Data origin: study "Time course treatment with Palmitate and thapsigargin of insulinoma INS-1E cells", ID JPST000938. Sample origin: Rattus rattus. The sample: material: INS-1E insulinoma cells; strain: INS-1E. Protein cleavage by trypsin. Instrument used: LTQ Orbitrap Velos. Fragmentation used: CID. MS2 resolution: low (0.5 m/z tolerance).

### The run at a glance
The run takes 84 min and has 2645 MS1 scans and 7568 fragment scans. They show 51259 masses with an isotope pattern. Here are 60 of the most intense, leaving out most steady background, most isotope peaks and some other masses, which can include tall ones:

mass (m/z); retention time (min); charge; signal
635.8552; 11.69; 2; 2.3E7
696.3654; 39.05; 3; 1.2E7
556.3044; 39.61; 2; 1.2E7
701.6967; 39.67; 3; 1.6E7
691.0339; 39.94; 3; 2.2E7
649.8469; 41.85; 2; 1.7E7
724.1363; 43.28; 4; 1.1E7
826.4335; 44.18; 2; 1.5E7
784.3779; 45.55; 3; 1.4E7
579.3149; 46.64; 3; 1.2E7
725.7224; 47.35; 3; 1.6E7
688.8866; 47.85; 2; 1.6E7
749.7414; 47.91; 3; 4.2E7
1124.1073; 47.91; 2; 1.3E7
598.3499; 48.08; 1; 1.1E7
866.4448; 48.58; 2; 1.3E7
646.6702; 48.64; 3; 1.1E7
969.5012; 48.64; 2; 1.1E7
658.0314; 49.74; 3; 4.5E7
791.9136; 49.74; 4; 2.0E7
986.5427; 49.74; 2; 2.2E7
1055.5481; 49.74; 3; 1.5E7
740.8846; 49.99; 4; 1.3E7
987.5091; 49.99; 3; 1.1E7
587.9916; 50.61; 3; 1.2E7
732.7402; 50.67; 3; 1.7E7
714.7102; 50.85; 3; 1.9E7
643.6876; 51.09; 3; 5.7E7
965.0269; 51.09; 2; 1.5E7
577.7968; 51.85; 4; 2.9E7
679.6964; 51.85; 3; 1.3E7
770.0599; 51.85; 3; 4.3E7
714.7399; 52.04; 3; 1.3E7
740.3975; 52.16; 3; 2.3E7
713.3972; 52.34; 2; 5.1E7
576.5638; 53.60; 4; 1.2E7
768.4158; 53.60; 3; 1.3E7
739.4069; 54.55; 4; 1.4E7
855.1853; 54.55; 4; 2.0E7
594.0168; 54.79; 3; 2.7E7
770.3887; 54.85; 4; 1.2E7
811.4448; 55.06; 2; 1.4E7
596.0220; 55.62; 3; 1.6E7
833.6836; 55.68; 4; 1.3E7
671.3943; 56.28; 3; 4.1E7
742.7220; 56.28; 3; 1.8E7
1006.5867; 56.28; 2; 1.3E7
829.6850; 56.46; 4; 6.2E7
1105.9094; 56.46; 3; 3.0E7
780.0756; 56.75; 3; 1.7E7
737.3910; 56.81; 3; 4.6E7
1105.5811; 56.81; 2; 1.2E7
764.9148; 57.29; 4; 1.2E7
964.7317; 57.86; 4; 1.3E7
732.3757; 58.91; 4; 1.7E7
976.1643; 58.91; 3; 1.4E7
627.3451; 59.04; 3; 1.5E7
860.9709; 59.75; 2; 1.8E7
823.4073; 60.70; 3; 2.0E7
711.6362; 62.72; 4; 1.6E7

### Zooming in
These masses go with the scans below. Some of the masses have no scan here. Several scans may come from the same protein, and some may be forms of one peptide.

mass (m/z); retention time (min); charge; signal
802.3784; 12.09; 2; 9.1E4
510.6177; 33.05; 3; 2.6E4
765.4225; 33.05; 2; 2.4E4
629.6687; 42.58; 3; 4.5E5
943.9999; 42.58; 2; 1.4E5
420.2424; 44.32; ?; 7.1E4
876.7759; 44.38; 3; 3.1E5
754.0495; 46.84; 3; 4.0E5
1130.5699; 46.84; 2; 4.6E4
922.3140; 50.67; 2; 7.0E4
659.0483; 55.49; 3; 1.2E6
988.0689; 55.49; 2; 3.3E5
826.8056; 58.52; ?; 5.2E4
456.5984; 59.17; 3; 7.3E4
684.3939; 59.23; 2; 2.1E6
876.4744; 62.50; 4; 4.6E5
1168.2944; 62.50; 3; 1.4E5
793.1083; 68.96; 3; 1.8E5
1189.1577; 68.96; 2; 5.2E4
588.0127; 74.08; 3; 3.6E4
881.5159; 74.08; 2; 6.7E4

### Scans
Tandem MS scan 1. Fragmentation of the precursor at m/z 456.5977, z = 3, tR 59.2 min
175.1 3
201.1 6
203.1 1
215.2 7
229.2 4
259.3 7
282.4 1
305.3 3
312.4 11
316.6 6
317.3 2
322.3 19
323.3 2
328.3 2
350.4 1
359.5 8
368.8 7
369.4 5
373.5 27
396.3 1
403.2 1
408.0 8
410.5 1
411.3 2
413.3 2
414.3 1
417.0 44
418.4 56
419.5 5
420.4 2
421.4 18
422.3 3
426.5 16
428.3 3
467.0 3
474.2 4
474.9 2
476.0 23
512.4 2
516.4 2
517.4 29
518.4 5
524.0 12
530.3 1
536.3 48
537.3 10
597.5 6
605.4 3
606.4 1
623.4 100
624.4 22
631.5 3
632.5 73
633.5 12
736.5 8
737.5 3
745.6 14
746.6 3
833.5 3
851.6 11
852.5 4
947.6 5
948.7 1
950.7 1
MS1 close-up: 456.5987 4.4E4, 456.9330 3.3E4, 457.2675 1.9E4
Candidates:
- (itraq8)-IVDISDVFR, probability 99%
Protein: Aspartate--tRNA ligase, mitochondrial (Dars2, Q3KRD0, Rattus norvegicus)
Peak identities:
175.1 3 y1
201.1 6 n/a
203.1 1 n/a
215.2 7 n/a
229.2 4 n/a
259.3 7 n/a
282.4 1 n/a
305.3 3 y2-NH3
312.4 11 y5++
316.6 6 n/a
317.3 2 n/a
322.3 19 y2
323.3 2 n/a
328.3 2 n/a
350.4 1 n/a
359.5 8 n/a
368.8 7 y6++
369.4 5 n/a
373.5 27 b4++
396.3 1 n/a
403.2 1 n/a
408.0 8 b5-H2O++
410.5 1 n/a
411.3 2 n/a
413.3 2 n/a
414.3 1 n/a
417.0 44 b5++
418.4 56 b1
419.5 5 b1 iso1
420.4 2 n/a
421.4 18 y3
422.3 3 y3 iso1
426.5 16 y7++
428.3 3 n/a
467.0 3 n/a
474.2 4 n/a
474.9 2 n/a
476.0 23 y8++
512.4 2 n/a
516.4 2 n/a
517.4 29 b2
518.4 5 n/a
524.0 12 b7++
530.3 1 n/a
536.3 48 y4
537.3 10 y4 iso1
597.5 6 b8++
605.4 3 y5-H2O
606.4 1 y5-H2O iso1
623.4 100 y5
624.4 22 y5 iso1
631.5 3 n/a
632.5 73 b3
633.5 12 b3 iso1
736.5 8 y6
737.5 3 y6 iso1
745.6 14 b4
746.6 3 b4 iso1
833.5 3 y7-H2O
851.6 11 y7
852.5 4 y7 iso1
947.6 5 b6
948.7 1 b6 iso1
950.7 1 y8

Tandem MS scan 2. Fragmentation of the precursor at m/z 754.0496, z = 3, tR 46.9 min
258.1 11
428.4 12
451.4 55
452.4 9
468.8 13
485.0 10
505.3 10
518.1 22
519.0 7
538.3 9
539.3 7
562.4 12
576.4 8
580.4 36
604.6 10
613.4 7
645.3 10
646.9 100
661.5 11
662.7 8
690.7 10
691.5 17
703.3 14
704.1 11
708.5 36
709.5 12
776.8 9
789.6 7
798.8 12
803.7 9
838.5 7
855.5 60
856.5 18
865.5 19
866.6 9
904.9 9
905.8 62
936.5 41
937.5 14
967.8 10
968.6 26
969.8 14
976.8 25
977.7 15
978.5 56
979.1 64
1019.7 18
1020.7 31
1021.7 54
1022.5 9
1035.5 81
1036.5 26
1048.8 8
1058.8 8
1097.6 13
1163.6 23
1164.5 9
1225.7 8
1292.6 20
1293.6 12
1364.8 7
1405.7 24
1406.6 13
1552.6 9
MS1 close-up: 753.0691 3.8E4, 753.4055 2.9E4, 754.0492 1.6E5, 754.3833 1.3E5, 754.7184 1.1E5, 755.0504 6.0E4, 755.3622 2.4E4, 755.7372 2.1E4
Candidates:
- (itraq8)-AEAC(cam)EAVQEIM(ox)QEK(itraq8), probability 99%
Protein: Trifunctional purine biosynthetic protein adenosine-3 (Gart, A6JLG8, Rattus norvegicus)
Peak identities:
258.1 11 n/a
428.4 12 y4++
451.4 55 y1
452.4 9 y1 iso1
468.8 13 b6++
485.0 10 y5++
505.3 10 b2
518.1 22 n/a
519.0 7 n/a
538.3 9 n/a
539.3 7 n/a
562.4 12 y2-H2O
576.4 8 b3
580.4 36 y2
604.6 10 y7-H2O++
613.4 7 y7++
645.3 10 n/a
646.9 100 b9++
661.5 11 n/a
662.7 8 n/a
690.7 10 n/a
691.5 17 y3-NH3
703.3 14 b10++
704.1 11 n/a
708.5 36 y3
709.5 12 y3 iso1
776.8 9 b11++
789.6 7 n/a
798.8 12 n/a
803.7 9 n/a
838.5 7 y4-NH3
855.5 60 y4
856.5 18 y4 iso1
865.5 19 b5
866.6 9 b5 iso1
904.9 9 n/a
905.8 62 b13++
936.5 41 b6
937.5 14 b6 iso1
967.8 10 n/a
968.6 26 y5
969.8 14 y5 iso1
976.8 25 n/a
977.7 15 n/a
978.5 56 n/a
979.1 64 n/a
1019.7 18 n/a
1020.7 31 n/a
1021.7 54 n/a
1022.5 9 n/a
1035.5 81 b7
1036.5 26 b7 iso1
1048.8 8 n/a
1058.8 8 n/a
1097.6 13 y6
1163.6 23 b8
1164.5 9 b8 iso1
1225.7 8 y7
1292.6 20 b9
1293.6 12 b9 iso1
1364.8 7 n/a
1405.7 24 b10
1406.6 13 b10 iso1
1552.6 9 b11

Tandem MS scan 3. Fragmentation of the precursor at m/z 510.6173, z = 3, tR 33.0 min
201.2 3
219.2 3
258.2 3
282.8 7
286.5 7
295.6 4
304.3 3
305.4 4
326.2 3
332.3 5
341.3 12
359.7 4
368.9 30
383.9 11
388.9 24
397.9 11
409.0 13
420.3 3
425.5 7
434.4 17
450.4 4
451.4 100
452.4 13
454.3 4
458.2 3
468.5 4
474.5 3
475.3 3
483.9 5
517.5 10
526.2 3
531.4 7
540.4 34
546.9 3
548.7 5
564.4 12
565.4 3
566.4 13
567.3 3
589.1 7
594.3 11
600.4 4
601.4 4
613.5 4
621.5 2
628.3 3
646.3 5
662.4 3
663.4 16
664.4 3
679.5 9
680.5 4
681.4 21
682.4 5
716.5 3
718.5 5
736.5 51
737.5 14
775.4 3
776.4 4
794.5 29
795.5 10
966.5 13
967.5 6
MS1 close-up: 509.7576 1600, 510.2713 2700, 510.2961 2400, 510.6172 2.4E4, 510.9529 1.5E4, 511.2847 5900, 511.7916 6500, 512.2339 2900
Candidates:
- (itraq8)-EC(cam)SIN(deam)GLK(itraq8), probability 98%
Protein: Phospholipid-transporting ATPase (Atp11b, A0A8I6ATU1, Rattus norvegicus)
Peak identities:
201.2 3 n/a
219.2 3 n/a
258.2 3 n/a
282.8 7 n/a
286.5 7 n/a
295.6 4 n/a
304.3 3 n/a
305.4 4 n/a
326.2 3 n/a
332.3 5 n/a
341.3 12 b3++
359.7 4 n/a
368.9 30 y4++
383.9 11 n/a
388.9 24 b4-H2O++
397.9 11 b4++
409.0 13 n/a
420.3 3 n/a
425.5 7 y5++
434.4 17 b1
450.4 4 n/a
451.4 100 y1
452.4 13 y1 iso1
454.3 4 n/a
458.2 3 n/a
468.5 4 n/a
474.5 3 n/a
475.3 3 n/a
483.9 5 b6++
517.5 10 n/a
526.2 3 n/a
531.4 7 n/a
540.4 34 b7++
546.9 3 n/a
548.7 5 n/a
564.4 12 y2
565.4 3 y2 iso1
566.4 13 a2
567.3 3 n/a
589.1 7 n/a
594.3 11 b2
600.4 4 n/a
601.4 4 n/a
613.5 4 n/a
621.5 2 y3
628.3 3 n/a
646.3 5 n/a
662.4 3 n/a
663.4 16 b3-H2O
664.4 3 b3-H2O iso1
679.5 9 n/a
680.5 4 n/a
681.4 21 b3
682.4 5 b3 iso1
716.5 3 n/a
718.5 5 n/a
736.5 51 y4
737.5 14 y4 iso1
775.4 3 n/a
776.4 4 b4-H2O
794.5 29 b4
795.5 10 b4 iso1
966.5 13 b6
967.5 6 b6 iso1

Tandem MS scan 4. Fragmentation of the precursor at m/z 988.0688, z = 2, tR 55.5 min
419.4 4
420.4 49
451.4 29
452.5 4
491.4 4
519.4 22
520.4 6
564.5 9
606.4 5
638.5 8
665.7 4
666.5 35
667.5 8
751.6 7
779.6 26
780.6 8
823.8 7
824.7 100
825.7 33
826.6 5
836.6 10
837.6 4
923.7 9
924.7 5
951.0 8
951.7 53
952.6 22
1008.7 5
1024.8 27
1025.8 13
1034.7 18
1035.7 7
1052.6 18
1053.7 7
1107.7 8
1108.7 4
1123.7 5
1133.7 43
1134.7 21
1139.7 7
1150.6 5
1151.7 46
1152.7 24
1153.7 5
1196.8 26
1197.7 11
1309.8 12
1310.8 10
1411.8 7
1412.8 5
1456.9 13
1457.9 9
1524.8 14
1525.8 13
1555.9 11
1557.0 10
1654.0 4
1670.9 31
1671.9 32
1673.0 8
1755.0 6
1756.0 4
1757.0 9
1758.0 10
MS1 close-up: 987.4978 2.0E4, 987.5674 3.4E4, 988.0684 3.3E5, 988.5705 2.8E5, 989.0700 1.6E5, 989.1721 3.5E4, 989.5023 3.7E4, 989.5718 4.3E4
Candidates:
- (itraq8)-DVFLGDTVPYIK(itraq8), probability 99%
Protein: PDZ domain-containing protein 8 (Pdzd8, D3ZXY2, Rattus norvegicus)
Peak identities:
419.4 4 n/a
420.4 49 b1
451.4 29 y1
452.5 4 y1 iso1
491.4 4 a2
519.4 22 b2
520.4 6 b2 iso1
564.5 9 y2
606.4 5 n/a
638.5 8 a3
665.7 4 n/a
666.5 35 b3
667.5 8 b3 iso1
751.6 7 a4
779.6 26 b4
780.6 8 b4 iso1
823.8 7 n/a
824.7 100 y4
825.7 33 y4 iso1
826.6 5 n/a
836.6 10 b5
837.6 4 b5 iso1
923.7 9 y5
924.7 5 y5 iso1
951.0 8 n/a
951.7 53 b6
952.6 22 b6 iso1
1008.7 5 n/a
1024.8 27 y6
1025.8 13 y6 iso1
1034.7 18 b7-H2O
1035.7 7 n/a
1052.6 18 b7
1053.7 7 b7 iso1
1107.7 8 n/a
1108.7 4 n/a
1123.7 5 a8
1133.7 43 b8-H2O
1134.7 21 b8-H2O iso1
1139.7 7 y7
1150.6 5 n/a
1151.7 46 b8
1152.7 24 b8 iso1
1153.7 5 n/a
1196.8 26 y8
1197.7 11 y8 iso1
1309.8 12 y9
1310.8 10 y9 iso1
1411.8 7 b10
1412.8 5 b10 iso1
1456.9 13 y10
1457.9 9 y10 iso1
1524.8 14 b11
1525.8 13 b11 iso1
1555.9 11 y11
1557.0 10 y11 iso1
1654.0 4 n/a
1670.9 31 n/a
1671.9 32 n/a
1673.0 8 n/a
1755.0 6 n/a
1756.0 4 n/a
1757.0 9 n/a
1758.0 10 n/a

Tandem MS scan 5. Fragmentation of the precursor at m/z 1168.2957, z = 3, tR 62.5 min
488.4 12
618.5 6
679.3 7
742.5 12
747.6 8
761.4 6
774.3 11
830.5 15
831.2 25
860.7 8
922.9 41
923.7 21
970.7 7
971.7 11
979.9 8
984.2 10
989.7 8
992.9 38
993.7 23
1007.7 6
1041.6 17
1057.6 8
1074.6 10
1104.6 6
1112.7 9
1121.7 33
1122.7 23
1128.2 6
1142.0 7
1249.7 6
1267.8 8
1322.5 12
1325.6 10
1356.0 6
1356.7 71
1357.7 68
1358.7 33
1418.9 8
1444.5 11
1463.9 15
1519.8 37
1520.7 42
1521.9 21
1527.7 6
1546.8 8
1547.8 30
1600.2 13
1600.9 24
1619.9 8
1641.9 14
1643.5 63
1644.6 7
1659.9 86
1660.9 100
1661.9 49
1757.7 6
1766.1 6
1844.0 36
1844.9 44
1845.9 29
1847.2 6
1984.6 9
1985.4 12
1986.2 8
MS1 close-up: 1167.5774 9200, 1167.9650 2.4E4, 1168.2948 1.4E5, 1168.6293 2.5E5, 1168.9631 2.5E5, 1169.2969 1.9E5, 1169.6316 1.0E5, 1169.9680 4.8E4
Candidates:
- (itraq8)-TVLELM(ox)NPEAQLPQVYPFAADLYQK(itraq8), probability 99%
Protein: IQ motif containing GTPase activating protein 1 (Iqgap1, A0A8I6AJK7, Rattus norvegicus)
Peak identities:
488.4 12 n/a
618.5 6 b3
679.3 7 y9++
742.5 12 y3
747.6 8 b4
761.4 6 n/a
774.3 11 n/a
830.5 15 b12++
831.2 25 n/a
860.7 8 b5
922.9 41 y13++
923.7 21 n/a
970.7 7 n/a
971.7 11 n/a
979.9 8 n/a
984.2 10 n/a
989.7 8 b6-H2O
992.9 38 b15++
993.7 23 n/a
1007.7 6 b6
1041.6 17 y6
1057.6 8 n/a
1074.6 10 n/a
1104.6 6 b7-NH3
1112.7 9 y7
1121.7 33 b7
1122.7 23 n/a
1128.2 6 n/a
1142.0 7 n/a
1249.7 6 n/a
1267.8 8 n/a
1322.5 12 y20++
1325.6 10 n/a
1356.0 6 n/a
1356.7 71 y9
1357.7 68 y9 iso1
1358.7 33 n/a
1418.9 8 b10
1444.5 11 n/a
1463.9 15 n/a
1519.8 37 y10
1520.7 42 y10 iso1
1521.9 21 n/a
1527.7 6 n/a
1546.8 8 b11
1547.8 30 n/a
1600.2 13 n/a
1600.9 24 y11-H2O
1619.9 8 n/a
1641.9 14 b12-H2O
1643.5 63 n/a
1644.6 7 n/a
1659.9 86 b12
1660.9 100 b12 iso1
1661.9 49 n/a
1757.7 6 n/a
1766.1 6 n/a
1844.0 36 y13
1844.9 44 y13 iso1
1845.9 29 n/a
1847.2 6 n/a
1984.6 9 n/a
1985.4 12 n/a
1986.2 8 n/a

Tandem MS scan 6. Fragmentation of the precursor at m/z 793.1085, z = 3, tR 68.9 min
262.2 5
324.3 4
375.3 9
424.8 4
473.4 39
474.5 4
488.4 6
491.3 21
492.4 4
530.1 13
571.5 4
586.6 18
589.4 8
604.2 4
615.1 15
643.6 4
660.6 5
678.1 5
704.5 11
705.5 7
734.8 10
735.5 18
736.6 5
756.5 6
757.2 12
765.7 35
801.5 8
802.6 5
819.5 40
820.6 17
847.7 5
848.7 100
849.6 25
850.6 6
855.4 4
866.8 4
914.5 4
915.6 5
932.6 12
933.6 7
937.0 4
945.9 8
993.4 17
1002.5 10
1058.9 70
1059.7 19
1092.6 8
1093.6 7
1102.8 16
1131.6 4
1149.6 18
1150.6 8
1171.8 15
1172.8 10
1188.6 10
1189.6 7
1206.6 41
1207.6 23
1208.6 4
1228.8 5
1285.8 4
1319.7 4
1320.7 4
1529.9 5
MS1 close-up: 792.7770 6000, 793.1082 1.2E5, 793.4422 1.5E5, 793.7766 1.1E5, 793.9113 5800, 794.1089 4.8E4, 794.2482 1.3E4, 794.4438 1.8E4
Candidates:
- (itraq8)-SVPFLPLLGGC(cam)IDDTILSR, probability 99%
Protein: Large ribosomal subunit protein uL10m (Mrpl10, P0C2C4, Rattus norvegicus)
Peak identities:
262.2 5 y2
324.3 4 n/a
375.3 9 y3
424.8 4 n/a
473.4 39 b2-H2O or b6++
474.5 4 n/a
488.4 6 y4
491.3 21 b2
492.4 4 b2 iso1
530.1 13 b7++
571.5 4 n/a
586.6 18 b8++
589.4 8 y5
604.2 4 y11++
615.1 15 b9++
643.6 4 b10++
660.6 5 y12++
678.1 5 n/a
704.5 11 y6
705.5 7 n/a
734.8 10 n/a
735.5 18 b4
736.6 5 b4 iso1
756.5 6 y14-H2O++
757.2 12 n/a
765.7 35 y14++
801.5 8 y7-H2O
802.6 5 y7-H2O iso1
819.5 40 y7
820.6 17 y7 iso1
847.7 5 n/a
848.7 100 b5
849.6 25 b5 iso1
850.6 6 n/a
855.4 4 n/a
866.8 4 n/a
914.5 4 y8-H2O
915.6 5 y8-NH3
932.6 12 y8
933.6 7 y8 iso1
937.0 4 n/a
945.9 8 b15++
993.4 17 y18++ or b16-H2O++
1002.5 10 b16++
1058.9 70 b17++
1059.7 19 n/a
1092.6 8 y9
1093.6 7 n/a
1102.8 16 n/a
1131.6 4 y10-H2O
1149.6 18 y10
1150.6 8 y10 iso1
1171.8 15 b8
1172.8 10 b8 iso1
1188.6 10 y11-H2O
1189.6 7 n/a
1206.6 41 y11
1207.6 23 y11 iso1
1208.6 4 n/a
1228.8 5 b9
1285.8 4 b10
1319.7 4 y12
1320.7 4 y12 iso1
1529.9 5 y14

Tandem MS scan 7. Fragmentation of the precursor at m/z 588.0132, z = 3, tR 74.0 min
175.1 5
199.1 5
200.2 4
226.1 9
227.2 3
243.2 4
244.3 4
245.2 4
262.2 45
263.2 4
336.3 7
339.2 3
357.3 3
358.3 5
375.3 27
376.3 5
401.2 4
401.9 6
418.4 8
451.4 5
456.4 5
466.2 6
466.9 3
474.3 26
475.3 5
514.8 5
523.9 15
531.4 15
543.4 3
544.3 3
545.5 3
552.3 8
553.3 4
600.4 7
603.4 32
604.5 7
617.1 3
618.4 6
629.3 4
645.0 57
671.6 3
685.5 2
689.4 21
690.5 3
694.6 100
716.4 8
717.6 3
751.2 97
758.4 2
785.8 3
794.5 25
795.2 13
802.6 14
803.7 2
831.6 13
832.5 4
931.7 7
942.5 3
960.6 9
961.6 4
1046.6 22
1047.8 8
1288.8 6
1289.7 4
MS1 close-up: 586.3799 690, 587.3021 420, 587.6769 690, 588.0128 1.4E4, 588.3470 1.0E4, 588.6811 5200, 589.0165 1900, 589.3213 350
Candidates:
- (itraq8)-LLSALEDLEVLSR, probability 99%
Protein: Mediator of RNA polymerase II transcription subunit 4 (Med4, Q561Q8, Rattus norvegicus)
Peak identities:
175.1 5 y1
199.1 5 n/a
200.2 4 n/a
226.1 9 n/a
227.2 3 n/a
243.2 4 n/a
244.3 4 y2-H2O
245.2 4 n/a
262.2 45 y2
263.2 4 n/a
336.3 7 n/a
339.2 3 n/a
357.3 3 y3-H2O
358.3 5 n/a
375.3 27 y3
376.3 5 y3 iso1
401.2 4 n/a
401.9 6 n/a
418.4 8 b1
451.4 5 n/a
456.4 5 y4-H2O
466.2 6 n/a
466.9 3 n/a
474.3 26 y4
475.3 5 y4 iso1
514.8 5 b7-H2O++
523.9 15 b7++
531.4 15 b2
543.4 3 n/a
544.3 3 n/a
545.5 3 n/a
552.3 8 n/a
553.3 4 n/a
600.4 7 b3-H2O
603.4 32 y5
604.5 7 y5 iso1
617.1 3 n/a
618.4 6 b3
629.3 4 n/a
645.0 57 b9++
671.6 3 n/a
685.5 2 b10-H2O++
689.4 21 b4
690.5 3 b4 iso1
694.6 100 b10++
716.4 8 y6
717.6 3 y6 iso1
751.2 97 b11++
758.4 2 n/a
785.8 3 n/a
794.5 25 b12++
795.2 13 n/a
802.6 14 b5
803.7 2 b5 iso1
831.6 13 y7
832.5 4 y7 iso1
931.7 7 b6
942.5 3 y8-H2O
960.6 9 y8
961.6 4 y8 iso1
1046.6 22 b7
1047.8 8 b7 iso1
1288.8 6 b9
1289.7 4 b9 iso1

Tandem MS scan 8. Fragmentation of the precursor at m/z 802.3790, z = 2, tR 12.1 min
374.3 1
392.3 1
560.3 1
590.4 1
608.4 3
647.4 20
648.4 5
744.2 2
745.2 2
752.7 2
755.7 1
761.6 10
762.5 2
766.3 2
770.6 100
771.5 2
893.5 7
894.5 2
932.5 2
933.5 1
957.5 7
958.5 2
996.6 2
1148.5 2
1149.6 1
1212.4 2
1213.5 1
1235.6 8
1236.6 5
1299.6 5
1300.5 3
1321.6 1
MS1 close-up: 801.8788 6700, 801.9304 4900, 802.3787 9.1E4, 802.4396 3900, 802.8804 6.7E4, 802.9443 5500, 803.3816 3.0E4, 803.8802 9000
Candidates:
- (itraq8)-SSESM(ox)DSGAGSIR, probability 90%
Protein: ATPase inhibitor, mitochondrial (Atp5if1, Q03344, Rattus norvegicus)
Peak identities:
374.3 1 n/a
392.3 1 b1
560.3 1 n/a
590.4 1 b3-H2O
608.4 3 b3
647.4 20 y7
648.4 5 y7 iso1
744.2 2 n/a
745.2 2 n/a
752.7 2 n/a
755.7 1 n/a
761.6 10 n/a
762.5 2 n/a
766.3 2 n/a
770.6 100 n/a
771.5 2 n/a
893.5 7 n/a
894.5 2 n/a
932.5 2 n/a
933.5 1 n/a
957.5 7 b6
958.5 2 b6 iso1
996.6 2 n/a
1148.5 2 n/a
1149.6 1 n/a
1212.4 2 n/a
1213.5 1 n/a
1235.6 8 n/a
1236.6 5 n/a
1299.6 5 b11-NH3
1300.5 3 b11-NH3 iso1
1321.6 1 n/a

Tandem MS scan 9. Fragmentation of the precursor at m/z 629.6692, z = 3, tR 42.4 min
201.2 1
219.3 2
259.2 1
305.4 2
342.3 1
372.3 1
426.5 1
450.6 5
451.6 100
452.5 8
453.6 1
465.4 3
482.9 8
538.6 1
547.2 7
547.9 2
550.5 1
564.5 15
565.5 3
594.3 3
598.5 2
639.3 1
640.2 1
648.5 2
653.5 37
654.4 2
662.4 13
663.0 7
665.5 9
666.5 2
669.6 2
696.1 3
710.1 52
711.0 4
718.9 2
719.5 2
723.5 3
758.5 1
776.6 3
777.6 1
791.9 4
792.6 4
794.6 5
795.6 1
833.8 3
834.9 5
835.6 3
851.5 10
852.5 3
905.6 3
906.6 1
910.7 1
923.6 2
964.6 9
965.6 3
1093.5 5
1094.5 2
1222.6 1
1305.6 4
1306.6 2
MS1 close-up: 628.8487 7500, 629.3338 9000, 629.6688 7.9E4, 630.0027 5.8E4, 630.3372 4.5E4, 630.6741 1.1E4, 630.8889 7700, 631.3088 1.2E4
Candidates:
- (itraq8)-C(cam)EEQLEETIK(itraq8), probability 99%
Protein: Core histone macro-H2A (Macroh2a2, B1WC28, Rattus norvegicus)
Peak identities:
201.2 1 n/a
219.3 2 n/a
259.2 1 n/a
305.4 2 n/a
342.3 1 n/a
372.3 1 n/a
426.5 1 n/a
450.6 5 n/a
451.6 100 y1
452.5 8 y1 iso1
453.6 1 n/a
465.4 3 b1
482.9 8 b5++
538.6 1 n/a
547.2 7 n/a
547.9 2 n/a
550.5 1 n/a
564.5 15 y2
565.5 3 y2 iso1
594.3 3 b2
598.5 2 n/a
639.3 1 n/a
640.2 1 n/a
648.5 2 n/a
653.5 37 b8-H2O++
654.4 2 n/a
662.4 13 b8++
663.0 7 n/a
665.5 9 y3
666.5 2 y3 iso1
669.6 2 n/a
696.1 3 n/a
710.1 52 b9-H2O++
711.0 4 n/a
718.9 2 n/a
719.5 2 n/a
723.5 3 b3
758.5 1 n/a
776.6 3 y4-H2O
777.6 1 y4-H2O iso1
791.9 4 n/a
792.6 4 n/a
794.6 5 y4
795.6 1 y4 iso1
833.8 3 n/a
834.9 5 n/a
835.6 3 n/a
851.5 10 b4
852.5 3 b4 iso1
905.6 3 y5-H2O
906.6 1 y5-H2O iso1
910.7 1 n/a
923.6 2 y5
964.6 9 b5
965.6 3 b5 iso1
1093.5 5 b6
1094.5 2 b6 iso1
1222.6 1 n/a
1305.6 4 b8-H2O
1306.6 2 b8-H2O iso1

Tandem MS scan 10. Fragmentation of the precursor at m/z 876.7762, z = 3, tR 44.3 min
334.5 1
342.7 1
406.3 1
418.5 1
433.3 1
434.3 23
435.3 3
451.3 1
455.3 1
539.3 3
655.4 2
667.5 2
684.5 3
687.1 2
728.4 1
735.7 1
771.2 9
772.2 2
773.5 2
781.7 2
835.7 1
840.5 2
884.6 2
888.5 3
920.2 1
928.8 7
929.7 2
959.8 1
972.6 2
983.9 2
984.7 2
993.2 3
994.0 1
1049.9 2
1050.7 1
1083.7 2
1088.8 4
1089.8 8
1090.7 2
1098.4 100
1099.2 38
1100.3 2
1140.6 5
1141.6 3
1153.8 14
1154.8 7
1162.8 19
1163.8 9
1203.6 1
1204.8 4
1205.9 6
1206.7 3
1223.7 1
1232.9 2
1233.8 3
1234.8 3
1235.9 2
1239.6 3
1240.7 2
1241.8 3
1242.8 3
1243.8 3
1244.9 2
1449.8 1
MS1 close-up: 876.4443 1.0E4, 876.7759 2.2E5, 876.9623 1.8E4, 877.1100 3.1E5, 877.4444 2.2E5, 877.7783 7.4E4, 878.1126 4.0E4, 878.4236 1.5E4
Candidates:
- (itraq8)-EPLEDAEANVVGSEAEQPQRR, probability 99%
Protein: Neurabin-1 (Ppp1r9a, O35867, Rattus norvegicus)
Peak identities:
334.5 1 n/a
342.7 1 n/a
406.3 1 n/a
418.5 1 n/a
433.3 1 n/a
434.3 23 b1
435.3 3 b1 iso1
451.3 1 n/a
455.3 1 n/a
539.3 3 y4-NH3
655.4 2 n/a
667.5 2 n/a
684.5 3 y5
687.1 2 b10++
728.4 1 n/a
735.7 1 n/a
771.2 9 y14++
772.2 2 n/a
773.5 2 b4
781.7 2 n/a
835.7 1 n/a
840.5 2 n/a
884.6 2 n/a
888.5 3 b5
920.2 1 n/a
928.8 7 y17++
929.7 2 n/a
959.8 1 n/a
972.6 2 n/a
983.9 2 n/a
984.7 2 n/a
993.2 3 y18++
994.0 1 n/a
1049.9 2 y19++
1050.7 1 n/a
1083.7 2 n/a
1088.8 4 n/a
1089.8 8 n/a
1090.7 2 n/a
1098.4 100 y20++
1099.2 38 n/a
1100.3 2 n/a
1140.6 5 n/a
1141.6 3 n/a
1153.8 14 n/a
1154.8 7 n/a
1162.8 19 n/a
1163.8 9 n/a
1203.6 1 n/a
1204.8 4 n/a
1205.9 6 n/a
1206.7 3 n/a
1223.7 1 n/a
1232.9 2 n/a
1233.8 3 n/a
1234.8 3 n/a
1235.9 2 n/a
1239.6 3 y11-NH3
1240.7 2 y11-NH3 iso1
1241.8 3 n/a
1242.8 3 n/a
1243.8 3 n/a
1244.9 2 n/a
1449.8 1 n/a

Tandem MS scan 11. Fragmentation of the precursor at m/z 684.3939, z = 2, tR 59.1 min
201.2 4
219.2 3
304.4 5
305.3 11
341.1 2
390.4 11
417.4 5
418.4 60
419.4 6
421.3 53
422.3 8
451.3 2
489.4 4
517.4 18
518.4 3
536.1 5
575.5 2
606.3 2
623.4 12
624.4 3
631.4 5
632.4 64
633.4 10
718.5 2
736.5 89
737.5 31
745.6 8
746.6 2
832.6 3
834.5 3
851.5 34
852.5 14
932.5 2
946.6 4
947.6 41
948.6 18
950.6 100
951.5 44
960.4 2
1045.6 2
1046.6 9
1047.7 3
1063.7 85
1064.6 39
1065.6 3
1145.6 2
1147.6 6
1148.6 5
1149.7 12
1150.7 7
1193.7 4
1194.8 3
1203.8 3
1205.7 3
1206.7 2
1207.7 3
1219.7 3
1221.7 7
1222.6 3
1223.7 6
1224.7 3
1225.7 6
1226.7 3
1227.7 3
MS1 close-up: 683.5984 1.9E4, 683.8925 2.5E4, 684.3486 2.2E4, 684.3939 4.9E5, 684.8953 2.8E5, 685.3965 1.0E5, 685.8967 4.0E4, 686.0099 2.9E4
Same neutral mass as scan 1, in a different charge state and at about the same time. The peaks in common include scan 1's b3, b4, b6, y3, y5, y6, y7 and y8.
Candidates:
- (itraq8)-IVDISDVFR, probability 99%
Protein: Aspartate--tRNA ligase, mitochondrial (Dars2, Q3KRD0, Rattus norvegicus)
Peak identities:
201.2 4 n/a
219.2 3 n/a
304.4 5 n/a
305.3 11 y2-NH3
341.1 2 n/a
390.4 11 a1
417.4 5 n/a
418.4 60 b1
419.4 6 b1 iso1
421.3 53 y3
422.3 8 y3 iso1
451.3 2 n/a
489.4 4 a2
517.4 18 b2
518.4 3 n/a
536.1 5 n/a
575.5 2 n/a
606.3 2 y5-NH3
623.4 12 y5
624.4 3 y5 iso1
631.4 5 n/a
632.4 64 b3
633.4 10 b3 iso1
718.5 2 y6-H2O
736.5 89 y6
737.5 31 y6 iso1
745.6 8 b4
746.6 2 b4 iso1
832.6 3 b5
834.5 3 y7-NH3
851.5 34 y7
852.5 14 y7 iso1
932.5 2 y8-H2O
946.6 4 n/a
947.6 41 b6
948.6 18 b6 iso1
950.6 100 y8
951.5 44 y8 iso1
960.4 2 n/a
1045.6 2 n/a
1046.6 9 b7
1047.7 3 b7 iso1
1063.7 85 n/a
1064.6 39 n/a
1065.6 3 n/a
1145.6 2 n/a
1147.6 6 n/a
1148.6 5 n/a
1149.7 12 n/a
1150.7 7 n/a
1193.7 4 b8
1194.8 3 b8 iso1
1203.8 3 n/a
1205.7 3 n/a
1206.7 2 n/a
1207.7 3 n/a
1219.7 3 n/a
1221.7 7 n/a
1222.6 3 n/a
1223.7 6 n/a
1224.7 3 n/a
1225.7 6 n/a
1226.7 3 n/a
1227.7 3 n/a

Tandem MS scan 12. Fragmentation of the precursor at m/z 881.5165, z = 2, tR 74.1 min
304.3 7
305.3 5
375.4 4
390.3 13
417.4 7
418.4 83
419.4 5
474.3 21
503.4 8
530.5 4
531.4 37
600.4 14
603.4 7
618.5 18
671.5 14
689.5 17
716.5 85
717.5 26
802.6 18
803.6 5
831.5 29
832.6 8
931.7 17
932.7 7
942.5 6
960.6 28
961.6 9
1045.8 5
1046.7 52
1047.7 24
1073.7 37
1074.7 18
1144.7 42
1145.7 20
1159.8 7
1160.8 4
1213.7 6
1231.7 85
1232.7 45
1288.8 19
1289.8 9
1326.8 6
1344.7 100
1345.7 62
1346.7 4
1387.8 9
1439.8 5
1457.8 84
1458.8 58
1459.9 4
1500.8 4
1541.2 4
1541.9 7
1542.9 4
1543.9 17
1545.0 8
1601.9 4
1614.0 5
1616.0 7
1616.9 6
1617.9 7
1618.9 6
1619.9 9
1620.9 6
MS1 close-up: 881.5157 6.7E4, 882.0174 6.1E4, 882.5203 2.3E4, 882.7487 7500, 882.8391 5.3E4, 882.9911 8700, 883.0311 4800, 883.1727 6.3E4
Same neutral mass as scan 7, at another charge and at about the same time. The peaks in common include scan 7's b7, b9, y3, y4, y5, y6, y7 and y8.
Candidates:
- (itraq8)-LLSALEDLEVLSR, probability 99%
Protein: Mediator of RNA polymerase II transcription subunit 4 (Med4, Q561Q8, Rattus norvegicus)
Peak identities:
304.3 7 n/a
305.3 5 n/a
375.4 4 y3
390.3 13 a1
417.4 7 n/a
418.4 83 b1
419.4 5 b1 iso1
474.3 21 y4
503.4 8 a2
530.5 4 n/a
531.4 37 b2
600.4 14 b3-H2O
603.4 7 y5
618.5 18 b3
671.5 14 b4-H2O
689.5 17 b4
716.5 85 y6
717.5 26 y6 iso1
802.6 18 b5
803.6 5 b5 iso1
831.5 29 y7
832.6 8 y7 iso1
931.7 17 b6
932.7 7 b6 iso1
942.5 6 y8-H2O
960.6 28 y8
961.6 9 y8 iso1
1045.8 5 n/a
1046.7 52 b7
1047.7 24 b7 iso1
1073.7 37 y9
1074.7 18 y9 iso1
1144.7 42 y10
1145.7 20 y10 iso1
1159.8 7 b8
1160.8 4 b8 iso1
1213.7 6 y11-H2O
1231.7 85 y11
1232.7 45 y11 iso1
1288.8 19 b9
1289.8 9 b9 iso1
1326.8 6 y12-H2O
1344.7 100 y12
1345.7 62 y12 iso1
1346.7 4 n/a
1387.8 9 b10
1439.8 5 n/a
1457.8 84 n/a
1458.8 58 n/a
1459.9 4 n/a
1500.8 4 b11
1541.2 4 n/a
1541.9 7 n/a
1542.9 4 n/a
1543.9 17 n/a
1545.0 8 n/a
1601.9 4 n/a
1614.0 5 n/a
1616.0 7 n/a
1616.9 6 n/a
1617.9 7 n/a
1618.9 6 n/a
1619.9 9 n/a
1620.9 6 n/a

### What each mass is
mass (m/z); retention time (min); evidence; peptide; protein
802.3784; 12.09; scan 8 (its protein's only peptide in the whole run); (itraq8)-SSESM(ox)DSGAGSIR; Atp5if1 (rests on one peptide)
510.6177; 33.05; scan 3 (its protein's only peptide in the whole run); (itraq8)-EC(cam)SIN(deam)GLK(itraq8); Atp11b (rests on one peptide)
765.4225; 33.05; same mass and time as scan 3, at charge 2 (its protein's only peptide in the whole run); (itraq8)-EC(cam)SIN(deam)GLK(itraq8); Atp11b (rests on one peptide)
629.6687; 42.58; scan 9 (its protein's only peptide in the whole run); (itraq8)-C(cam)EEQLEETIK(itraq8); Macroh2a2 (rests on one peptide)
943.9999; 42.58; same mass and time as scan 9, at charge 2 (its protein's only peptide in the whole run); (itraq8)-C(cam)EEQLEETIK(itraq8); Macroh2a2 (rests on one peptide)
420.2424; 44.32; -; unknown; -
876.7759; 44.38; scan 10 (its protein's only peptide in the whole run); (itraq8)-EPLEDAEANVVGSEAEQPQRR; Ppp1r9a (rests on one peptide)
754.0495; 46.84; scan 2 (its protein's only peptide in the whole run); (itraq8)-AEAC(cam)EAVQEIM(ox)QEK(itraq8); Gart (rests on one peptide)
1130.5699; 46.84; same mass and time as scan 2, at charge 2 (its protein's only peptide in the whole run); (itraq8)-AEAC(cam)EAVQEIM(ox)QEK(itraq8); Gart (rests on one peptide)
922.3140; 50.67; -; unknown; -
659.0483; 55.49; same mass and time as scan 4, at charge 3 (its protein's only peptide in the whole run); (itraq8)-DVFLGDTVPYIK(itraq8); Pdzd8 (rests on one peptide)
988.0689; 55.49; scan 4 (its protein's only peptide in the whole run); (itraq8)-DVFLGDTVPYIK(itraq8); Pdzd8 (rests on one peptide)
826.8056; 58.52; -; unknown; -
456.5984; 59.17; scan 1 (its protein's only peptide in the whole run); (itraq8)-IVDISDVFR; Dars2 (rests on one peptide)
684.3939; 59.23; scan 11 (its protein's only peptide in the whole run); (itraq8)-IVDISDVFR; Dars2 (rests on one peptide)
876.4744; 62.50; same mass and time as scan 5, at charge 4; (itraq8)-TVLELM(ox)NPEAQLPQVYPFAADLYQK(itraq8); Iqgap1
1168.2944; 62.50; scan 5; (itraq8)-TVLELM(ox)NPEAQLPQVYPFAADLYQK(itraq8); Iqgap1
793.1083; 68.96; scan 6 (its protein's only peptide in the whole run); (itraq8)-SVPFLPLLGGC(cam)IDDTILSR; Mrpl10 (rests on one peptide)
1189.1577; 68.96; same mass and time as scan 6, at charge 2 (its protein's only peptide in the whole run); (itraq8)-SVPFLPLLGGC(cam)IDDTILSR; Mrpl10 (rests on one peptide)
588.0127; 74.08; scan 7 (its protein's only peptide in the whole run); (itraq8)-LLSALEDLEVLSR; Med4 (rests on one peptide)
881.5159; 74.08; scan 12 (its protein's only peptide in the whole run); (itraq8)-LLSALEDLEVLSR; Med4 (rests on one peptide)